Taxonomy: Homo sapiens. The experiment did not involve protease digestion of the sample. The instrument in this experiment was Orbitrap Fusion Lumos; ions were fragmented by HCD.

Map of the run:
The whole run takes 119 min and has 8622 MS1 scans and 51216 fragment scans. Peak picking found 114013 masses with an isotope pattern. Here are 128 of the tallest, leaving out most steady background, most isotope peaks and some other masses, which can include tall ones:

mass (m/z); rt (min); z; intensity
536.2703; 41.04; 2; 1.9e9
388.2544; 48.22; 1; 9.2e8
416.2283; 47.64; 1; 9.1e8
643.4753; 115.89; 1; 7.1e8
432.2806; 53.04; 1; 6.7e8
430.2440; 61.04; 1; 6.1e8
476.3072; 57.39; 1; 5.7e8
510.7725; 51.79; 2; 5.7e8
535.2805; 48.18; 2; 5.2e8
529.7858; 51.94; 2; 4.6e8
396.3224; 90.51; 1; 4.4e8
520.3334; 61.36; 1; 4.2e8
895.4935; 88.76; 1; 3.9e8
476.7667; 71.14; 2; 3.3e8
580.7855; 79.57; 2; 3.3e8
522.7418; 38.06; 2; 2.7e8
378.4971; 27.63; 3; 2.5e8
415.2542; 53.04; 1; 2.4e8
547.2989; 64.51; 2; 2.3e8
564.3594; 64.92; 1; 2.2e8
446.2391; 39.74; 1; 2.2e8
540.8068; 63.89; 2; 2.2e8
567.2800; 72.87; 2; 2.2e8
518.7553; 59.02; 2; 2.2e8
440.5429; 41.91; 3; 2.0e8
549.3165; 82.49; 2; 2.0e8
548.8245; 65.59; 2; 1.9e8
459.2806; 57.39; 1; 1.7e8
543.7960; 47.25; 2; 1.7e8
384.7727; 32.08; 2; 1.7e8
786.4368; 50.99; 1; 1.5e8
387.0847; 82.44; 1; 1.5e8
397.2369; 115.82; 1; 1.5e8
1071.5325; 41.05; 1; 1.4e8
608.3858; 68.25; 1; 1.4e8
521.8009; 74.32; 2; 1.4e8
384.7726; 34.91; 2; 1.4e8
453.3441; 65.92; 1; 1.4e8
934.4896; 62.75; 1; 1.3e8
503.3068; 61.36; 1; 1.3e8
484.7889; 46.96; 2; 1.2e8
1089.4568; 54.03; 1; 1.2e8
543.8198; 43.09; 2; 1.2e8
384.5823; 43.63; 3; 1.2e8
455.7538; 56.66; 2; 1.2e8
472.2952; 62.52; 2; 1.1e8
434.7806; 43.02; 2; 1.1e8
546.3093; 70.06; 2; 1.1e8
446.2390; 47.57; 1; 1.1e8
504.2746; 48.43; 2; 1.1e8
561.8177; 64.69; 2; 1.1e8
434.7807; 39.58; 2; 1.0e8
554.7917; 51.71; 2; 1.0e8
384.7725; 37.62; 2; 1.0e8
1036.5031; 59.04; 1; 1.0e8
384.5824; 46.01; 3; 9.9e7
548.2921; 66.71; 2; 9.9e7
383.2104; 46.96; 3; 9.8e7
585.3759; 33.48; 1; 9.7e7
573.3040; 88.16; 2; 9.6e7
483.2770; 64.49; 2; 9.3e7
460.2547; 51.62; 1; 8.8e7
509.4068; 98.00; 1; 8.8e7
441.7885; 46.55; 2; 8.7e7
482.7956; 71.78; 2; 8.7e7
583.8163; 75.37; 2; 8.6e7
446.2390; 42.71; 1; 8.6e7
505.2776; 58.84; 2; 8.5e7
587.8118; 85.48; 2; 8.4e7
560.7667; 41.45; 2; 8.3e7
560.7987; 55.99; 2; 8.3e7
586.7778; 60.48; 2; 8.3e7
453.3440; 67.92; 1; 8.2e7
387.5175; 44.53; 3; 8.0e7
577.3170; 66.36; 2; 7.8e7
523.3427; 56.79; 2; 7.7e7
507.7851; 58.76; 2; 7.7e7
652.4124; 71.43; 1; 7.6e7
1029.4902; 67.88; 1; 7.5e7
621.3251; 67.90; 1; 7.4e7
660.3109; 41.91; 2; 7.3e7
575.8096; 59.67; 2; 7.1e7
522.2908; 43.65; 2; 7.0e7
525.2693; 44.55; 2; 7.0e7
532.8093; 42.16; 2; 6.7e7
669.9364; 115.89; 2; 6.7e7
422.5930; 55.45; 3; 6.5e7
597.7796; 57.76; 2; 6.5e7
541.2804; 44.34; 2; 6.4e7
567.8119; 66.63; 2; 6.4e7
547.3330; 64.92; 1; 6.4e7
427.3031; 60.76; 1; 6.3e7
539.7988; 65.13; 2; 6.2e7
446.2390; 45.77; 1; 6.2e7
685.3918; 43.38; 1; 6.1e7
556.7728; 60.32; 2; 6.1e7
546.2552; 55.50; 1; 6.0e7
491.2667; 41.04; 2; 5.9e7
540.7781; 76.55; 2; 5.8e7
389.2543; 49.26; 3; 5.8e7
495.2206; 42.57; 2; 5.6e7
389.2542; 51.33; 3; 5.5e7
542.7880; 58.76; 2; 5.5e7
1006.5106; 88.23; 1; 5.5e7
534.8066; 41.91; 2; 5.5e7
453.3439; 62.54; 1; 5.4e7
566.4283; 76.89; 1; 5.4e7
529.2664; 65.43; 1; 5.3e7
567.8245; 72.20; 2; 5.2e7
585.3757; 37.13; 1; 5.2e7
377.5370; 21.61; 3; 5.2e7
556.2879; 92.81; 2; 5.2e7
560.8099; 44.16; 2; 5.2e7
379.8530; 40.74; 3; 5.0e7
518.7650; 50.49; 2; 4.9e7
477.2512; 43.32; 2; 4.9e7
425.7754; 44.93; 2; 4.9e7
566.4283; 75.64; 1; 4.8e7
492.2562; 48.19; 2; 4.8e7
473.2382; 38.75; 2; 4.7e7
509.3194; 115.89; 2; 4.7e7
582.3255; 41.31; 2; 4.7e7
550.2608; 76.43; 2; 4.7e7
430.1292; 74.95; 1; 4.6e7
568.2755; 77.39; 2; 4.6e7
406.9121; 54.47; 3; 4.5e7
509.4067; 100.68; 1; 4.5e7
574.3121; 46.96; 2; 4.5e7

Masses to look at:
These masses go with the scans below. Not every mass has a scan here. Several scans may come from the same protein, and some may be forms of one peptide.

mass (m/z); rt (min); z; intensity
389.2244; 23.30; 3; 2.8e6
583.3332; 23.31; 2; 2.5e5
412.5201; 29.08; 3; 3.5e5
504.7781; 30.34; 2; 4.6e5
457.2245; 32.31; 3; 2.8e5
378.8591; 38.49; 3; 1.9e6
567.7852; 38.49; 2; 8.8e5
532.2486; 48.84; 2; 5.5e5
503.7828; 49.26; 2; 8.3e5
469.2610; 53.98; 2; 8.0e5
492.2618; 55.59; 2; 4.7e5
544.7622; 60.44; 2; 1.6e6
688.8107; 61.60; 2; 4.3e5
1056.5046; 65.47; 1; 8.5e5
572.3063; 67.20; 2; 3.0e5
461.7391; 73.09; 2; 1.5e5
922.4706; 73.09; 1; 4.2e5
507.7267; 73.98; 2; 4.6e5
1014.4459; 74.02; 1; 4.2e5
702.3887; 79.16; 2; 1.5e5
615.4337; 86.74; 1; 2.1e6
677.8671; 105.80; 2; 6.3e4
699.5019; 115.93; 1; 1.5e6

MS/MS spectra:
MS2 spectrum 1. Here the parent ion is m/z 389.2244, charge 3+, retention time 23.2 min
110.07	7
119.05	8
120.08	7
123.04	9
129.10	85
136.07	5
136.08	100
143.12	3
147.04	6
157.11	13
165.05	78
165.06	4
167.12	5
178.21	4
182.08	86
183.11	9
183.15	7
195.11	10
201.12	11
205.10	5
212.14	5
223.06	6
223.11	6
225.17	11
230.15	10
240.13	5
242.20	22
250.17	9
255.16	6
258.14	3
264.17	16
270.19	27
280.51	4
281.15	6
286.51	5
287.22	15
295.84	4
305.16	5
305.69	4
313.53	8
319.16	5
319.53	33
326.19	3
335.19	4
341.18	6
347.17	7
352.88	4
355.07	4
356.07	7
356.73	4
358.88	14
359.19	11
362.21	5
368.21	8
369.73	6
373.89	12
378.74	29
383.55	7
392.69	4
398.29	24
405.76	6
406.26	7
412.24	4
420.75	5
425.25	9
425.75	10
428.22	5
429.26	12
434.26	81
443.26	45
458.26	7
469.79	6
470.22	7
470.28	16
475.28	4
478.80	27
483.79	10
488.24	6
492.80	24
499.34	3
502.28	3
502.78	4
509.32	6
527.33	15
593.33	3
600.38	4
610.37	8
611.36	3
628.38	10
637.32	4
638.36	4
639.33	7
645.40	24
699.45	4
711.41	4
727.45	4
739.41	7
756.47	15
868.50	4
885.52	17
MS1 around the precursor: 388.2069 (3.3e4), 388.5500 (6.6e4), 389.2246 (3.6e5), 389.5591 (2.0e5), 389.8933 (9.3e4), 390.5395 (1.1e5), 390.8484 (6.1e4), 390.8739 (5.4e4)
Top candidate: RIKETKEVY - 99%
Matched peaks: imm. Y 136.08 | y1 182.08 | int(TK-H2O) 212.14 | int(TK) 230.15 | int(KE-H2O) 240.13 | a2 242.20 | b4-H2O 2+ 255.16 | int(KE) 258.14 | b4 2+ 264.17 | b2 270.19 | y2 281.15 | b5-H2O 2+ 305.69 | int(KET-H2O) 341.18 | int(KET) 359.19 | b6-H2O 2+ 369.73 | b6 2+ 378.74 | b3 398.29 | b7-H2O 2+ 434.26 | b7 2+ 443.26 | int(TKEV) 458.26 | b8-H2O 2+ 483.79 | int(ETKE) 488.24 | b8 2+ 492.80 | a4 499.34 | b4-H2O 509.32 | b4 527.33 | a5 600.38 | b5-H2O 610.37 | b5 628.38 | y5 639.33 | b6 756.47 | b7-NH3 868.50 | b7 885.52

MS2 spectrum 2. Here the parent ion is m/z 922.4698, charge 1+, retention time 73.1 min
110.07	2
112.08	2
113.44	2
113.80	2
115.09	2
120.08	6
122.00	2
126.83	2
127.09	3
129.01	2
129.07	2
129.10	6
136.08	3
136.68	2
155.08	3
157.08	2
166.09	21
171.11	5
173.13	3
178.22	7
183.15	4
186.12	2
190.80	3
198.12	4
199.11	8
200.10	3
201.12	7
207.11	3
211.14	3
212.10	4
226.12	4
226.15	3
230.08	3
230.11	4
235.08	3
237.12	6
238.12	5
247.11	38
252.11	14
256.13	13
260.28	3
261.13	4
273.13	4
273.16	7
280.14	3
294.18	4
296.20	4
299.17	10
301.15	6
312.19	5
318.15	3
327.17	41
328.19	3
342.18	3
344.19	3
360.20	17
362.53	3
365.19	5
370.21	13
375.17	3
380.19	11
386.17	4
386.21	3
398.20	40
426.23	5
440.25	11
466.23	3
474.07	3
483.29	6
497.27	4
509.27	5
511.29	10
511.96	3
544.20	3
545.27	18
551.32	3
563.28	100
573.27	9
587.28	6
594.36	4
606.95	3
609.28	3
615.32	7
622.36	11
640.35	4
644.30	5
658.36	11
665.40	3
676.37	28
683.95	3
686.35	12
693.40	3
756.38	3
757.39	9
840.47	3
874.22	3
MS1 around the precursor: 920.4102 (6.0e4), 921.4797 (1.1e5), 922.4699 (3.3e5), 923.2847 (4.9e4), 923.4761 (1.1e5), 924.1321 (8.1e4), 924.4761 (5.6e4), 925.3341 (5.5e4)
Top candidate: VM(ox)LPTGAAF - 99%
Matched peaks: imm. F 120.08 | y1 166.09 | int(GAA) 200.10 | int(TGA-H2O) 212.10 | int(TGA) 230.11 | y2 237.12 | int(PTG-H2O) 238.12 | b2 247.11 | int(PTG) 256.13 | int(LPT-H2O) 294.18 | b3-CH4SO 296.20 | int(TGAA) 301.15 | int(LPT) 312.19 | int(PTGA) 327.17 | b3 360.20 | int(PTGAA) 398.20 | y5 466.23 | y6-H2O 545.27 | b6-CH4SO 551.32 | y6 563.28 | b6 615.32 | b7-CH4SO 622.36 | y7-H2O 658.36 | y7 676.37 | b7 686.35 | b8-CH4SO 693.40 | b8 757.39

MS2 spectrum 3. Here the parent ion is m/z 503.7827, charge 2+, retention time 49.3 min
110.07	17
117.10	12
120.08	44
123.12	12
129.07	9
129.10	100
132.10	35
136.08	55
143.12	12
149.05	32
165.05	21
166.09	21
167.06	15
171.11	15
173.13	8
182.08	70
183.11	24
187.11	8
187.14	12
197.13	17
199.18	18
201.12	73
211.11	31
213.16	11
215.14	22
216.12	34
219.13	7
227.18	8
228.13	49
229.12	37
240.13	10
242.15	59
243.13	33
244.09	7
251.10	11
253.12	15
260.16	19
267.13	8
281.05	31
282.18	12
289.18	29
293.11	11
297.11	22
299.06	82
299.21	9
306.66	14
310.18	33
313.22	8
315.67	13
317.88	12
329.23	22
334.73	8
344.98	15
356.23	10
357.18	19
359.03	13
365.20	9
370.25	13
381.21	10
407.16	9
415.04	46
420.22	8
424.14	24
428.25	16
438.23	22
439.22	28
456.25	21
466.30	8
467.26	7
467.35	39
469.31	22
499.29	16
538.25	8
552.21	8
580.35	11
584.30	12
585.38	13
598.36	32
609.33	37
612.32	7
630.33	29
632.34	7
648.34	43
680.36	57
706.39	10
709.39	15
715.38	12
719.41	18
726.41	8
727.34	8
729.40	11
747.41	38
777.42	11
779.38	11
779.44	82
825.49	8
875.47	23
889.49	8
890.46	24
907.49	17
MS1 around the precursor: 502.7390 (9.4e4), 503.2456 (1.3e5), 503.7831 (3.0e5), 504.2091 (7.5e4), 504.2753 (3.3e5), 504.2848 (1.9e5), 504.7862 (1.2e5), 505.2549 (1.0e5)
Top candidate: VQKILQDY - 99%
Matched peaks: imm. Y 136.08 | y1 182.08 | b2-NH3 211.11 | b2 228.13 | y2 297.11 | b3 356.23 | y6-H2O 2+ 381.21 | y3-H2O 407.16 | b4 469.31 | y4 538.25 | y6 779.44 | b7 825.49 | y7-H2O 889.49 | y7-NH3 890.46 | y7 907.49

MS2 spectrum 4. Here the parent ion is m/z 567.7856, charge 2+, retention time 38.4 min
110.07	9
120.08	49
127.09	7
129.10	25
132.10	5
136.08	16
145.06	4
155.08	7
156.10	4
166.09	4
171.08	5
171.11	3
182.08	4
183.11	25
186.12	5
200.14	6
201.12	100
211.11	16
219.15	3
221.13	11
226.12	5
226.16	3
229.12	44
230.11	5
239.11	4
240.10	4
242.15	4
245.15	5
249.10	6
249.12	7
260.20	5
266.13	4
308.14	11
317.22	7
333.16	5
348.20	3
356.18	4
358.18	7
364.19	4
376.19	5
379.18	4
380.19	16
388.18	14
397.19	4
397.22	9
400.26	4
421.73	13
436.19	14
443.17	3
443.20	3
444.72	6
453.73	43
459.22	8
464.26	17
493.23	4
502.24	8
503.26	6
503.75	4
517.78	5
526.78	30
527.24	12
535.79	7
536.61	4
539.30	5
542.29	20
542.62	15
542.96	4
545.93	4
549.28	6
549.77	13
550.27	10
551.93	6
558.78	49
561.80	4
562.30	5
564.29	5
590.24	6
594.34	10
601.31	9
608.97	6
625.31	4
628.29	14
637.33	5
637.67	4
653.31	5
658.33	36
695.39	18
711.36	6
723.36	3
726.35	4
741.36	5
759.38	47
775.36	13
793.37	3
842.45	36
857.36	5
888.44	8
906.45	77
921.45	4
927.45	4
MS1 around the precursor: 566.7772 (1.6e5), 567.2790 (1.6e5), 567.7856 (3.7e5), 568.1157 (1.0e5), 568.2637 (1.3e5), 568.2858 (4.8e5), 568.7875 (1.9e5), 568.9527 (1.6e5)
Top candidate: EVFTGHM(ox)GKL - 99%
Matched peaks: imm. H 110.07 | imm. F 120.08 | y1 132.10 | int(GK) 186.12 | a2 201.12 | b2-H2O 211.11 | int(FT-CO) 221.13 | b2 229.12 | int(FT) 249.12 | y2 260.20 | y3 317.22 | int(M(ox)GK) 333.16 | a3 348.20 | b3-H2O 358.18 | b3 376.19 | y7 2+ 380.19 | y4-CH4SO 400.26 | y8-CH4SO 2+ 421.73 | int(TGHM(ox)) 443.17 | int(FTGH) 443.20 | y8-H2O 2+ 444.72 | y8 2+ 453.73 | b4-H2O 459.22 | y4 464.26 | b9-H2O 2+ 493.23 | b9 2+ 502.24 | y9 2+ 503.26 | precursor-CH4SO 2+ 535.79 | precursor-H2O 2+ 558.78 | y6-CH4SO 594.34 | y5 601.31 | b6-H2O 653.31 | y6 658.33 | y7-CH4SO 695.39 | y7-H2O 741.36 | y7 759.38 | y8-CH4SO 842.45 | b8-H2O 857.36 | y8-H2O 888.44 | y8 906.45

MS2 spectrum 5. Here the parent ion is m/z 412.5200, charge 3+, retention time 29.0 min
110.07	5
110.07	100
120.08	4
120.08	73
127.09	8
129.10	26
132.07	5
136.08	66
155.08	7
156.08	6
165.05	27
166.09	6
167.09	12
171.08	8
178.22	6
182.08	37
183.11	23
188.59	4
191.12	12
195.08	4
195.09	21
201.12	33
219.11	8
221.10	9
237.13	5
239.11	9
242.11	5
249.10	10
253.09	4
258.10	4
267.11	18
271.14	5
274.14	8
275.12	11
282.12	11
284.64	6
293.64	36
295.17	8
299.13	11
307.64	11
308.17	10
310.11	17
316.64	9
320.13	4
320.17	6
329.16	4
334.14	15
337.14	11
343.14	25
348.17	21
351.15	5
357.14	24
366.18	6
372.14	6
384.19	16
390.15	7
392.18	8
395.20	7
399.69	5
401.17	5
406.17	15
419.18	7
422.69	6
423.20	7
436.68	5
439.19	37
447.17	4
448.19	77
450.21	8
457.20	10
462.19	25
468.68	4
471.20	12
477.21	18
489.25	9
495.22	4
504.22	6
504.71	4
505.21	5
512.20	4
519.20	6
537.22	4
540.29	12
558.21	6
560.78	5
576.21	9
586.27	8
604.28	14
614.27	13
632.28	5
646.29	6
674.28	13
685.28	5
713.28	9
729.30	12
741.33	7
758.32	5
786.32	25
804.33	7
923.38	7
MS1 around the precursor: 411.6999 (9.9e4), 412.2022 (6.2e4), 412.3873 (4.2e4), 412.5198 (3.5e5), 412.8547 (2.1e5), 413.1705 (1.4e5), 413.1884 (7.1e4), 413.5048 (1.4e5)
Top candidate: EVHEHDGHLY - 99%
Matched peaks: imm. H 110.07 | imm. Y 136.08 | y1 182.08 | a2 201.12 | y2 295.17 | b5-H2O 2+ 307.64 | int(GHL) 308.17 | int(HDG) 310.11 | b5 2+ 316.64 | b3-H2O 348.17 | b3 366.18 | int(DGHL) 423.20 | int(HDGH) 447.17 | b8-H2O 2+ 462.19 | b8 2+ 471.20 | b4-H2O 477.21 | y4 489.25 | b4 495.22 | y8 2+ 504.22 | int(HEHD) 519.20 | a5 604.28 | b5-H2O 614.27 | b5 632.28 | b6-H2O 729.30 | y6 741.33 | b7-H2O 786.32 | b7 804.33 | b8-H2O 923.38

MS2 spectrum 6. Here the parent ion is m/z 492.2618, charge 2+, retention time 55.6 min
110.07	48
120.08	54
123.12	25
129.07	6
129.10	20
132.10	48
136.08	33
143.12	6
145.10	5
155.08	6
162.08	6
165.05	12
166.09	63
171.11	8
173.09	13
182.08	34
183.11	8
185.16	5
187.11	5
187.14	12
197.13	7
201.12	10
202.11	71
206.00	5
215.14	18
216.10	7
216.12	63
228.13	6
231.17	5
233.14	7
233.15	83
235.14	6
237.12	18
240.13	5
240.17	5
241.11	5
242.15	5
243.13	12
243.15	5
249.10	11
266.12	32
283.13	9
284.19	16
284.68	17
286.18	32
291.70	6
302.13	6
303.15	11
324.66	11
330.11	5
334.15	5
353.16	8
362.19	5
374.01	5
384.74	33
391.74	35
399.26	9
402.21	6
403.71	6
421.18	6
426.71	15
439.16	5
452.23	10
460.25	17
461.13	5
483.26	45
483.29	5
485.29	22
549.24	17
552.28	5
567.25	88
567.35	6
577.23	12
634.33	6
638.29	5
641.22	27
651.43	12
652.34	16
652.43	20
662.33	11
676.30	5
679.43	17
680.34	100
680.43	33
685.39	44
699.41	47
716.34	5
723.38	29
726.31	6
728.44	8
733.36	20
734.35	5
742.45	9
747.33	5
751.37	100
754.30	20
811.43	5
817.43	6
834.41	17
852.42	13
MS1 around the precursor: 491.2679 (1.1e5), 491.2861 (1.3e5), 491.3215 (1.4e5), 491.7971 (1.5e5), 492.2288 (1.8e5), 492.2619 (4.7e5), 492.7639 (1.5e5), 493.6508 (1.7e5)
Top candidate: HQSVDIATL - 99%
Matched peaks: imm. H 110.07 | y1 132.10 | y2-H2O 215.14 | y2 233.15 | b2-NH3 249.10 | b2 266.12 | y3-H2O 286.18 | int(SVD) 302.13 | b3 353.16 | y4-H2O 399.26 | b8 2+ 426.71 | b4 452.23 | precursor-H2O 2+ 483.26 | b5-H2O 549.24 | b5 567.25 | a6 652.34 | b6-H2O 662.33 | b6 680.34 | a7 723.38 | b7-H2O 733.36 | b7-NH3 734.35 | b7 751.37 | b8-H2O 834.41 | b8 852.42

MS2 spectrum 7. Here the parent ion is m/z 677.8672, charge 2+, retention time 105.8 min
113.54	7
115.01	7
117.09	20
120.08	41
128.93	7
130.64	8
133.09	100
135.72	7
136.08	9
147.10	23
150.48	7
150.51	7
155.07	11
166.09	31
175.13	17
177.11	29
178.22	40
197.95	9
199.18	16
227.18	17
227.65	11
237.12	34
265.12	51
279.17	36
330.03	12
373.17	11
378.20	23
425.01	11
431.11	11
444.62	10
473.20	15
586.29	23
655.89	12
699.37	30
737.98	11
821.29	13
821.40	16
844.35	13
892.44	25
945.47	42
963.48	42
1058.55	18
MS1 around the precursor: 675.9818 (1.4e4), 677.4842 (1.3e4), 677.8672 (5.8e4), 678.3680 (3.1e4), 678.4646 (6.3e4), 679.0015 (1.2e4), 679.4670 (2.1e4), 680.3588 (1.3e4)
Top candidate: TYLLGSDAAALLF - 99%
Matched peaks: imm. F 120.08 | imm. Y 136.08 | y1 166.09 | int(LL-CO) 199.18 | int(LL) 227.18 | a2 237.12 | b2 265.12 | y2 279.17 | int(LGSD) 373.17 | b3 378.20 | b8 821.40 | b9 892.44 | b10-H2O 945.47 | b10 963.48 | b11-H2O 1058.55

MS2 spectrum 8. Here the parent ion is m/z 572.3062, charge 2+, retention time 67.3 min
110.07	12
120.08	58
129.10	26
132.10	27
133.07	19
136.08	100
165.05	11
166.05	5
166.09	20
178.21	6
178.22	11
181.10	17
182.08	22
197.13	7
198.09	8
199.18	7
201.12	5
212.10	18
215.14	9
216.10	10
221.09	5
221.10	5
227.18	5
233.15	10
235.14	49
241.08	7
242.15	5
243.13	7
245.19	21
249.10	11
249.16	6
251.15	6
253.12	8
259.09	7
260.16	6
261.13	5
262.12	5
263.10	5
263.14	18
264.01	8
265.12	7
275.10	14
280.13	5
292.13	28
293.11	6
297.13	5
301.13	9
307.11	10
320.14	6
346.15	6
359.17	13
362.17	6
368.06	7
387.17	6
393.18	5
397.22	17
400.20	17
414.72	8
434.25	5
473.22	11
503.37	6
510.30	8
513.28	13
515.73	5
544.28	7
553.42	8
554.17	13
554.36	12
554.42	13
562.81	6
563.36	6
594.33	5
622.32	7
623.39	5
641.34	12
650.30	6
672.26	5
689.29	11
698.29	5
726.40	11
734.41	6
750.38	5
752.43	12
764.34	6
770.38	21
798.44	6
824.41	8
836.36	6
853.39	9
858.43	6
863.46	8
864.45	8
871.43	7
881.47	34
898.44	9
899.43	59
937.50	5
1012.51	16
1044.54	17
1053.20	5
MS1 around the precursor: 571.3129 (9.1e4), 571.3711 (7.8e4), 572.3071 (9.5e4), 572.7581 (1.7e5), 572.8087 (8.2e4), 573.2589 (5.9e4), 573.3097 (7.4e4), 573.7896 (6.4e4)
Top candidate: VYEEILHQI - 99%
Matched peaks: imm. H 110.07 | y1 132.10 | imm. Y 136.08 | a2 235.14 | y2-H2O 242.15 | y2-NH3 243.13 | y2 260.16 | b2 263.14 | y3 397.22 | y4 510.30 | y5 623.39 | y6-H2O 734.41 | y6 752.43 | y7-H2O 863.46 | y7-NH3 864.45 | y7 881.47 | b8 1012.51 | y8 1044.54

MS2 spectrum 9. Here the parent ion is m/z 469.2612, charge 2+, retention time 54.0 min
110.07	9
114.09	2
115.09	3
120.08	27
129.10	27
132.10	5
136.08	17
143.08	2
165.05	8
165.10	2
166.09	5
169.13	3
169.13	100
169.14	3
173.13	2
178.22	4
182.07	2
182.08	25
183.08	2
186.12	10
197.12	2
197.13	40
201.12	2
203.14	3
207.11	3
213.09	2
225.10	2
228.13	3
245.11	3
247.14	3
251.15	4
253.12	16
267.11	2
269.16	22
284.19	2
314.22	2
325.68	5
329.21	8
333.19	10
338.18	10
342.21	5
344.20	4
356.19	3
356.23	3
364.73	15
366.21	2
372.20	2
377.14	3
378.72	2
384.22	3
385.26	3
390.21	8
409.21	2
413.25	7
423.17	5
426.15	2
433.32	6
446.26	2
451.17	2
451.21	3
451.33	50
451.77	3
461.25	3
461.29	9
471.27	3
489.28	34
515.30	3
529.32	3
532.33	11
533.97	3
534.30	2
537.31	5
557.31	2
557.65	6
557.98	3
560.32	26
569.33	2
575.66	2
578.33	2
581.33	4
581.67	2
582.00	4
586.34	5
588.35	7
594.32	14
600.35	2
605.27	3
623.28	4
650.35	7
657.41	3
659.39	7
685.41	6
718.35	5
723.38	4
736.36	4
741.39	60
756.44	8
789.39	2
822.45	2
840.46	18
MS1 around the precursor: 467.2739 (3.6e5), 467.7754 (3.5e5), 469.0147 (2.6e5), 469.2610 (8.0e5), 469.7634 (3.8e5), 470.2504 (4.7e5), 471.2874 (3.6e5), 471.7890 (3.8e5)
Top candidate: PVFGKGVAY - 99%
Matched peaks: imm. F 120.08 | imm. Y 136.08 | a2 169.13 | y1 182.08 | int(GK) 186.12 | b2 197.13 | int(GVA) 228.13 | int(VF) 247.14 | y2 253.12 | int(FGK) 333.19 | int(GKGV) 342.21 | b3 344.20 | int(KGVA) 356.23 | b8 2+ 378.72 | int(FGKG) 390.21 | y4 409.21 | b5 529.32 | y5 537.31 | b6 586.34 | y6 594.32 | a7 657.41 | b7 685.41 | y7 741.39 | b8 756.44 | y8 840.46

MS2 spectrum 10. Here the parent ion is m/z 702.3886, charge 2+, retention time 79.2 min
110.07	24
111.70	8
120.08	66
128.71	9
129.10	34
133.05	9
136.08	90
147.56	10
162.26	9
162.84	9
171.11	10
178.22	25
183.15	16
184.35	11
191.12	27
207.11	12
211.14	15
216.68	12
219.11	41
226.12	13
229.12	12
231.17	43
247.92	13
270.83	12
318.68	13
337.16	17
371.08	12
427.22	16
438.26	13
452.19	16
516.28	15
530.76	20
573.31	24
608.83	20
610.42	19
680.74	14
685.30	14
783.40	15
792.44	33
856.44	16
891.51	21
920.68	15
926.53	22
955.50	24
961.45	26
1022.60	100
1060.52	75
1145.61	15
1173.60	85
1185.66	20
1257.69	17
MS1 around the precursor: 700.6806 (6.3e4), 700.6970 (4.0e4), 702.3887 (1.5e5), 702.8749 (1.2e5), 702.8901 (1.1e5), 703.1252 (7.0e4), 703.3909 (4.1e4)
Top candidate: FAYPNRPDVLVL - 90%
Matched peaks: imm. F 120.08 | imm. Y 136.08 | a2 191.12 | b2 219.11 | y2 231.17 | b9 2+ 530.76 | b8 961.45 | y9 1022.60 | b9 1060.52 | a10 1145.61 | b10 1173.60 | y10 1185.66

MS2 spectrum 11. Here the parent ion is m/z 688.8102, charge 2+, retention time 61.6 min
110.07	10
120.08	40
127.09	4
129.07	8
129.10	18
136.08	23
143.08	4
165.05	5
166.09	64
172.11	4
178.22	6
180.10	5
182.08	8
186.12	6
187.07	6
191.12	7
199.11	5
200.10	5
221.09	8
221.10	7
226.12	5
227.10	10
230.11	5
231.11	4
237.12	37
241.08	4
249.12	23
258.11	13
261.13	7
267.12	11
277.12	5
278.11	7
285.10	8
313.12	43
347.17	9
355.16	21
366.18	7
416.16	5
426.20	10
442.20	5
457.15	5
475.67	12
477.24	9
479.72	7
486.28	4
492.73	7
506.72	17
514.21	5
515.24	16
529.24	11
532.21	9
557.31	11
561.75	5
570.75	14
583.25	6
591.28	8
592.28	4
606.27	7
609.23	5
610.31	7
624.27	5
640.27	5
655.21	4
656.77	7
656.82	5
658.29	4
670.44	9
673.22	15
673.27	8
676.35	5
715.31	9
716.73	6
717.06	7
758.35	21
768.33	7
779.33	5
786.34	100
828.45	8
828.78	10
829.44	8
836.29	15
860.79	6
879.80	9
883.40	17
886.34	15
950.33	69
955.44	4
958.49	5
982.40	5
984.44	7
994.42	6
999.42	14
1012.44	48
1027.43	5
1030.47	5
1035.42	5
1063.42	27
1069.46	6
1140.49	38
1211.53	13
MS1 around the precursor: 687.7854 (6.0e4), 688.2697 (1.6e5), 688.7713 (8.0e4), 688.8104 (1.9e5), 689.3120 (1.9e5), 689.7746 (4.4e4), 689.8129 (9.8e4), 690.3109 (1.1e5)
Top candidate: AGEYDHLPEQAF - 99%
Matched peaks: imm. H 110.07 | imm. F 120.08 | b2 129.07 | imm. Y 136.08 | y1 166.09 | int(QA-CO) 172.11 | int(GE) 187.07 | int(PE-CO) 199.11 | int(QA) 200.10 | int(PE) 227.10 | a3 230.11 | y2 237.12 | b3 258.11 | y3-H2O 347.17 | int(PEQ) 355.16 | int(DHL) 366.18 | int(YDH) 416.16 | int(PEQA) 426.20 | b8 2+ 442.20 | b9 2+ 506.72 | int(YDHL) 529.24 | b10-H2O 2+ 561.75 | b10 2+ 570.75 | y5 591.28 | b11 2+ 606.27 | b6 673.27 | a7 758.35 | b7-H2O 768.33 | b7 786.34 | b8 883.40 | a9 984.44 | b9-H2O 994.42 | b9 1012.44 | b10 1140.49 | b11 1211.53

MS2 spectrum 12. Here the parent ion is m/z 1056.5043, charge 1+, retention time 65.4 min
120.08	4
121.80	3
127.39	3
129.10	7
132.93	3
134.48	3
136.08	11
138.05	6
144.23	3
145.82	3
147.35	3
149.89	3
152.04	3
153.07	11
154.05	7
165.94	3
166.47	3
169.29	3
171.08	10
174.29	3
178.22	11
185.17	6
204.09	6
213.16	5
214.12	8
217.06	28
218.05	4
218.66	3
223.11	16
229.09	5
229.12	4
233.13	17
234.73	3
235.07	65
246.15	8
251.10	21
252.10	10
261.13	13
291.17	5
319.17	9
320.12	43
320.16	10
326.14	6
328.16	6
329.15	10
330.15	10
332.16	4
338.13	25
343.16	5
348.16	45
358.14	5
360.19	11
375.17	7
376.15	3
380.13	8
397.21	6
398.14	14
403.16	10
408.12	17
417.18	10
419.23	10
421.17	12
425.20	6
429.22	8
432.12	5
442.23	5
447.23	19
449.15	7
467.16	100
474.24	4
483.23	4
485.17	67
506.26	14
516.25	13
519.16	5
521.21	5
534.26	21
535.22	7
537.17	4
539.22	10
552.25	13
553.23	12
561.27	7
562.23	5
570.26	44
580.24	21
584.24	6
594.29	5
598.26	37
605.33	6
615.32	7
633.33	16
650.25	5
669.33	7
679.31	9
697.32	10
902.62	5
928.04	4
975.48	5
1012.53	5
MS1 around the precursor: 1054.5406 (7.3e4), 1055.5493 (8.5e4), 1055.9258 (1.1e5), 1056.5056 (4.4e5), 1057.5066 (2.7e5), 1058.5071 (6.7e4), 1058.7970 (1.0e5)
Top candidate: SYSM(ox)IVNNL - 99%
Matched peaks: imm. Y 136.08 | a2 223.11 | y2 246.15 | b2 251.10 | int(VNN) 328.16 | int(SM(ox)I-H2O) 330.15 | b3 338.13 | int(SM(ox)I) 348.16 | y3 360.19 | int(YSM(ox)-H2O) 380.13 | int(YSM(ox)) 398.14 | b4-CH4SO 421.17 | y4-NH3 442.23 | int(SM(ox)IV) 447.23 | b4-H2O 467.16 | int(M(ox)IVN) 474.24 | b4 485.17 | b5-CH4SO 534.26 | a5 570.26 | b5-H2O 580.24 | b5 598.26 | b6-CH4SO 633.33 | a6 669.33 | b6-H2O 679.31 | b6 697.32

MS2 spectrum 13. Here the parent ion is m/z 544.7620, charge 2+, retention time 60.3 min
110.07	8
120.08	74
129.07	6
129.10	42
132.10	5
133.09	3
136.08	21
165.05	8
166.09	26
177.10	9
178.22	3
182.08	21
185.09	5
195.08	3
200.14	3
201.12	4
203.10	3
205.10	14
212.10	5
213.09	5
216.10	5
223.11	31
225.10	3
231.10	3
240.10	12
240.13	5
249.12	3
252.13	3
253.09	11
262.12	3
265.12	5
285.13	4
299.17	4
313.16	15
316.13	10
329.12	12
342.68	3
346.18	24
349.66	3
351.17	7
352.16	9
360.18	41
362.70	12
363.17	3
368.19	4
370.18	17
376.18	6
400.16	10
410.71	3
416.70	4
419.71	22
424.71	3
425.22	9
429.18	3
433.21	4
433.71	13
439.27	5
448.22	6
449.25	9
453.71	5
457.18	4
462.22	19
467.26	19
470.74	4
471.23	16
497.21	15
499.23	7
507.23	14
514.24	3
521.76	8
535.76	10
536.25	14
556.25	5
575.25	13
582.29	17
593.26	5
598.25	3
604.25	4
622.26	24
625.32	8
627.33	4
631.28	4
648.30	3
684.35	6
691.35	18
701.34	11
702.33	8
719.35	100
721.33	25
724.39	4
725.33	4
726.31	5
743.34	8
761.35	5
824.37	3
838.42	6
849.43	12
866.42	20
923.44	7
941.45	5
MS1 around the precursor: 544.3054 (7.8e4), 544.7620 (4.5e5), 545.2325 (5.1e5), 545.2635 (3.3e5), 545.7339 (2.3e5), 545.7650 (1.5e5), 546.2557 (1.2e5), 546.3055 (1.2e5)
Top candidate: (pyro)-QQKVDHFGF - 99%
Matched peaks: imm. H 110.07 | imm. F 120.08 | y1 166.09 | y2-H2O 205.10 | a2 212.10 | y2 223.11 | int(DH-CO) 225.10 | b2 240.10 | int(DH) 253.09 | int(HF) 285.13 | b3-NH3 351.17 | y6-H2O 2+ 352.16 | b6 2+ 360.18 | b3 368.19 | y3 370.18 | int(DHF) 400.16 | y7-NH3 2+ 416.70 | b7-H2O 2+ 424.71 | y7 2+ 425.22 | b7 2+ 433.71 | a4 439.27 | b4-H2O 449.25 | b8-NH3 2+ 453.71 | int(DHFG) 457.18 | b8 2+ 462.22 | b4 467.26 | int(VDHF) 499.23 | y4 507.23 | precursor-H2O 2+ 535.76 | precursor-NH3 2+ 536.25 | b5 582.29 | y5-H2O 604.25 | y5 622.26 | a6 691.35 | b6-H2O 701.34 | b6-NH3 702.33 | b6 719.35 | y6 721.33 | a7 838.42 | y7 849.43 | b7 866.42 | b8 923.44

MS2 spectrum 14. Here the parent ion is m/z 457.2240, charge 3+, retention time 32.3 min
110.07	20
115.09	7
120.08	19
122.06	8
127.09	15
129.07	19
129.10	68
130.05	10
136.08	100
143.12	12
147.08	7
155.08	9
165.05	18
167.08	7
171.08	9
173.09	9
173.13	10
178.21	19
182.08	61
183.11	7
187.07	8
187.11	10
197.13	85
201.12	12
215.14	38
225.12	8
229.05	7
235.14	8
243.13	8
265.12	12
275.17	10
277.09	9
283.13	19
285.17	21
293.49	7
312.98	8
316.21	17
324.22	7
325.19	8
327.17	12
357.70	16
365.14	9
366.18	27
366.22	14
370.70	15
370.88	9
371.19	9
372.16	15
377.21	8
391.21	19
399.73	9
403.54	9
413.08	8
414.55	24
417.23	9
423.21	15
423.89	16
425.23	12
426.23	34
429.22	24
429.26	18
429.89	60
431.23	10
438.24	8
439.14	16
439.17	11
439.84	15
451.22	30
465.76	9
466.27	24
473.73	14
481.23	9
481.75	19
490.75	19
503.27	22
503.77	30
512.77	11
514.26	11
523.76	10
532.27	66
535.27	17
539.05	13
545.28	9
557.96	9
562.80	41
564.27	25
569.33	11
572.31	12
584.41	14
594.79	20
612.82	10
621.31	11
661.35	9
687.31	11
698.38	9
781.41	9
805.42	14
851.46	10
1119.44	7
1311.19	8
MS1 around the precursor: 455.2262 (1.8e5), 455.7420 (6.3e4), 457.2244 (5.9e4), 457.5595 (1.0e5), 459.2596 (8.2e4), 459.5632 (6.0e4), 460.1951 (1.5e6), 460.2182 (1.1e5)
Top candidate: EIM(ox)EHRFKTY - 99%
Matched peaks: imm. H 110.07 | imm. F 120.08 | imm. Y 136.08 | y1 182.08 | a2 215.14 | b2-H2O 225.12 | b2 243.13 | y2-H2O 265.12 | y2 283.13 | y5 2+ 357.70 | b3-H2O 372.16 | y6-H2O 2+ 417.23 | int(EHR) 423.21 | y6 2+ 426.23 | precursor-H2O 3+ 451.22 | y7-H2O 2+ 481.75 | y7 2+ 490.75 | y8-CH4SO 2+ 532.27 | b8-H2O 2+ 535.27 | y8 2+ 564.27 | int(HRFK) 569.33 | b9 2+ 594.79 | y6 851.46

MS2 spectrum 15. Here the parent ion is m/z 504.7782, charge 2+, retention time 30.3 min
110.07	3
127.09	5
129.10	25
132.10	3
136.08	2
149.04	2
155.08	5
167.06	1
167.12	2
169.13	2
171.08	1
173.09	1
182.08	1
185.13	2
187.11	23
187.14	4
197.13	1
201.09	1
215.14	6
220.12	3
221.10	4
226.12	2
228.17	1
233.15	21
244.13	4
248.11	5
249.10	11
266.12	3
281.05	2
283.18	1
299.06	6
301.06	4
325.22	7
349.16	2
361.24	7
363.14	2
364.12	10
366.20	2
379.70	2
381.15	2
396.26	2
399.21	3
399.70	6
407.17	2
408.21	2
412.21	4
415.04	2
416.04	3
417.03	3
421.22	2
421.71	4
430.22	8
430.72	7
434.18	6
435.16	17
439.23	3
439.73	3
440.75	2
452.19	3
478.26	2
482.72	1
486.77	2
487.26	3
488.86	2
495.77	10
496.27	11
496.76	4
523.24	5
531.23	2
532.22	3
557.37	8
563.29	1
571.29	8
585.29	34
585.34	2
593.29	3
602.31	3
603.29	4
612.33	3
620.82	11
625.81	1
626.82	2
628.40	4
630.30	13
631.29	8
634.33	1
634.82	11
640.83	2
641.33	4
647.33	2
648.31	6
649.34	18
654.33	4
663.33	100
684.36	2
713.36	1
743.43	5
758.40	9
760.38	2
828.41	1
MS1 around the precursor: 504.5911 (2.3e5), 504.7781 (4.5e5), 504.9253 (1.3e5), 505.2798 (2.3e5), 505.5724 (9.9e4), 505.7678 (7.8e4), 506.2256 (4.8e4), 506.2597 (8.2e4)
Top candidate: QHDAPVKTI - 99%
Matched peaks: imm. H 110.07 | y1 132.10 | y2-H2O 215.14 | y2 233.15 | b2-H2O 248.11 | b2-NH3 249.10 | b2 266.12 | int(PVK) 325.22 | y3 361.24 | b3-H2O 363.14 | b3-NH3 364.12 | b7-H2O 2+ 379.70 | b3 381.15 | int(APVK) 396.26 | b8-H2O 2+ 430.22 | b8-NH3 2+ 430.72 | b4-H2O 434.18 | b4-NH3 435.16 | b8 2+ 439.23 | y8 2+ 440.75 | b4 452.19 | precursor-H2O 2+ 495.77 | precursor-NH3 2+ 496.27 | b5-H2O 531.23 | b5-NH3 532.22 | y5 557.37 | y6 628.40 | b6-H2O 630.30 | b6-NH3 631.29 | b6 648.31 | y7 743.43 | b7-H2O 758.40

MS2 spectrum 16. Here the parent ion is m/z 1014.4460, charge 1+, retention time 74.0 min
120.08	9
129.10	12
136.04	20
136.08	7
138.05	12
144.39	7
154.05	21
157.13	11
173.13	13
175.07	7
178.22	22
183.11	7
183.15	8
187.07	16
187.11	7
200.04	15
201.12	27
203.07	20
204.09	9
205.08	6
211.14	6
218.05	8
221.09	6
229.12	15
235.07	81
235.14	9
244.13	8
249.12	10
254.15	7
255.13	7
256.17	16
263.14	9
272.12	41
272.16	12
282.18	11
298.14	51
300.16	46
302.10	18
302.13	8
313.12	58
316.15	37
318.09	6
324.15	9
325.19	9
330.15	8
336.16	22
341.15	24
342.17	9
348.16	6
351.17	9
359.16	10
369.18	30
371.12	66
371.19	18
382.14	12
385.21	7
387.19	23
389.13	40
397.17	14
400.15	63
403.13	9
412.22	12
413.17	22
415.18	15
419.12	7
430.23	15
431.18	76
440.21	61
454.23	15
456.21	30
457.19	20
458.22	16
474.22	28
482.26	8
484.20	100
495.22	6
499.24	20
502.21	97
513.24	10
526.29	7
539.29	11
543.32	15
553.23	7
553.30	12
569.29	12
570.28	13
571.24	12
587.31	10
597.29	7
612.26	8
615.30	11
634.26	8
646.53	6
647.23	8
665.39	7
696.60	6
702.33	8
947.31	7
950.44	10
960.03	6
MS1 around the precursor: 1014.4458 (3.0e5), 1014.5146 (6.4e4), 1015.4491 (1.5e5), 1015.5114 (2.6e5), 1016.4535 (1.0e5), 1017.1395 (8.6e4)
Top candidate: DSIDAISM(ox)F - 99%
Matched peaks: imm. F 120.08 | a2 175.07 | b2 203.07 | y2-CH4SO 249.12 | int(AIS-H2O) 254.15 | int(AIS) 272.16 | int(IDA) 300.16 | y2 313.12 | b3 316.15 | int(ISM(ox)-H2O) 330.15 | y3-CH4SO 336.16 | int(ISM(ox)) 348.16 | y3-H2O 382.14 | int(SIDA) 387.19 | y3 400.15 | b4-H2O 413.17 | b4 431.18 | a5 474.22 | b5-H2O 484.20 | y4-H2O 495.22 | b5 502.21 | y4 513.24 | a6 587.31 | b6-H2O 597.29 | b6 615.30 | b7 702.33 | precursor-CH4SO 950.44

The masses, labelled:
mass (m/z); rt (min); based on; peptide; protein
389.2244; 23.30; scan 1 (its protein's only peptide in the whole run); RIKETKEVY; RUVBL1 (rests on one peptide)
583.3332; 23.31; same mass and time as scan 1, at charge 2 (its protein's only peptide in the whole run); RIKETKEVY; RUVBL1 (rests on one peptide)
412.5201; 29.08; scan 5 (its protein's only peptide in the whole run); EVHEHDGHLY; APMAP (rests on one peptide)
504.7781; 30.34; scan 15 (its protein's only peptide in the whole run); QHDAPVKTI; RAE1 (rests on one peptide)
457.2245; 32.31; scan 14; EIM(ox)EHRFKTY; SMC6
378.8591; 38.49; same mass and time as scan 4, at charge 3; EVFTGHM(ox)GKL; ATP5F1B
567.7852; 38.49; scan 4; EVFTGHM(ox)GKL; ATP5F1B
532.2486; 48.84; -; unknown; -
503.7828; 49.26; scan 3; VQKILQDY; ATP5F1B
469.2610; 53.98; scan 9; PVFGKGVAY; CYP51A1
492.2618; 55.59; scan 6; HQSVDIATL; SMC6
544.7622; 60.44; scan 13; (pyro)-QQKVDHFGF; PRCP
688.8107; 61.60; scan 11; AGEYDHLPEQAF; ATP5F1B
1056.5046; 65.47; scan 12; SYSM(ox)IVNNL; CACYBP
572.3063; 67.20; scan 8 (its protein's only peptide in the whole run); VYEEILHQI; NIBAN1 (rests on one peptide)
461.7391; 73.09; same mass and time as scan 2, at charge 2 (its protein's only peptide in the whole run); VM(ox)LPTGAAF; CXXC5 (rests on one peptide)
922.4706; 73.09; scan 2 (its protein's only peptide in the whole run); VM(ox)LPTGAAF; CXXC5 (rests on one peptide)
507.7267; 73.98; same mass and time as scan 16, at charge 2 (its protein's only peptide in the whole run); DSIDAISM(ox)F; AGTRAP (rests on one peptide)
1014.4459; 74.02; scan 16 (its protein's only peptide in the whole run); DSIDAISM(ox)F; AGTRAP (rests on one peptide)
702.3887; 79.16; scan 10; FAYPNRPDVLVL; TAP1
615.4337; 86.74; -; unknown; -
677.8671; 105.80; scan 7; TYLLGSDAAALLF; CYP51A1
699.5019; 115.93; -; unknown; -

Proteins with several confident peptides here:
- Scans 3, 4 and 11: 3 peptides of ATP synthase F(1) complex subunit beta, mitochondrial (ATP5F1B, P06576). These scans cover residues 424-431, 472-481 and 496-507 of its 529 residues.
- Scans 6 and 14: 2 peptides of Structural maintenance of chromosomes protein 6 (SMC6, Q96SB8). These scans cover residues 733-741 and 921-930 of its 1091 residues.
- Scans 7 and 9: 2 peptides of Lanosterol 14-alpha demethylase (CYP51A1, Q16850). These scans cover residues 112-124 and 143-151 of its 509 residues.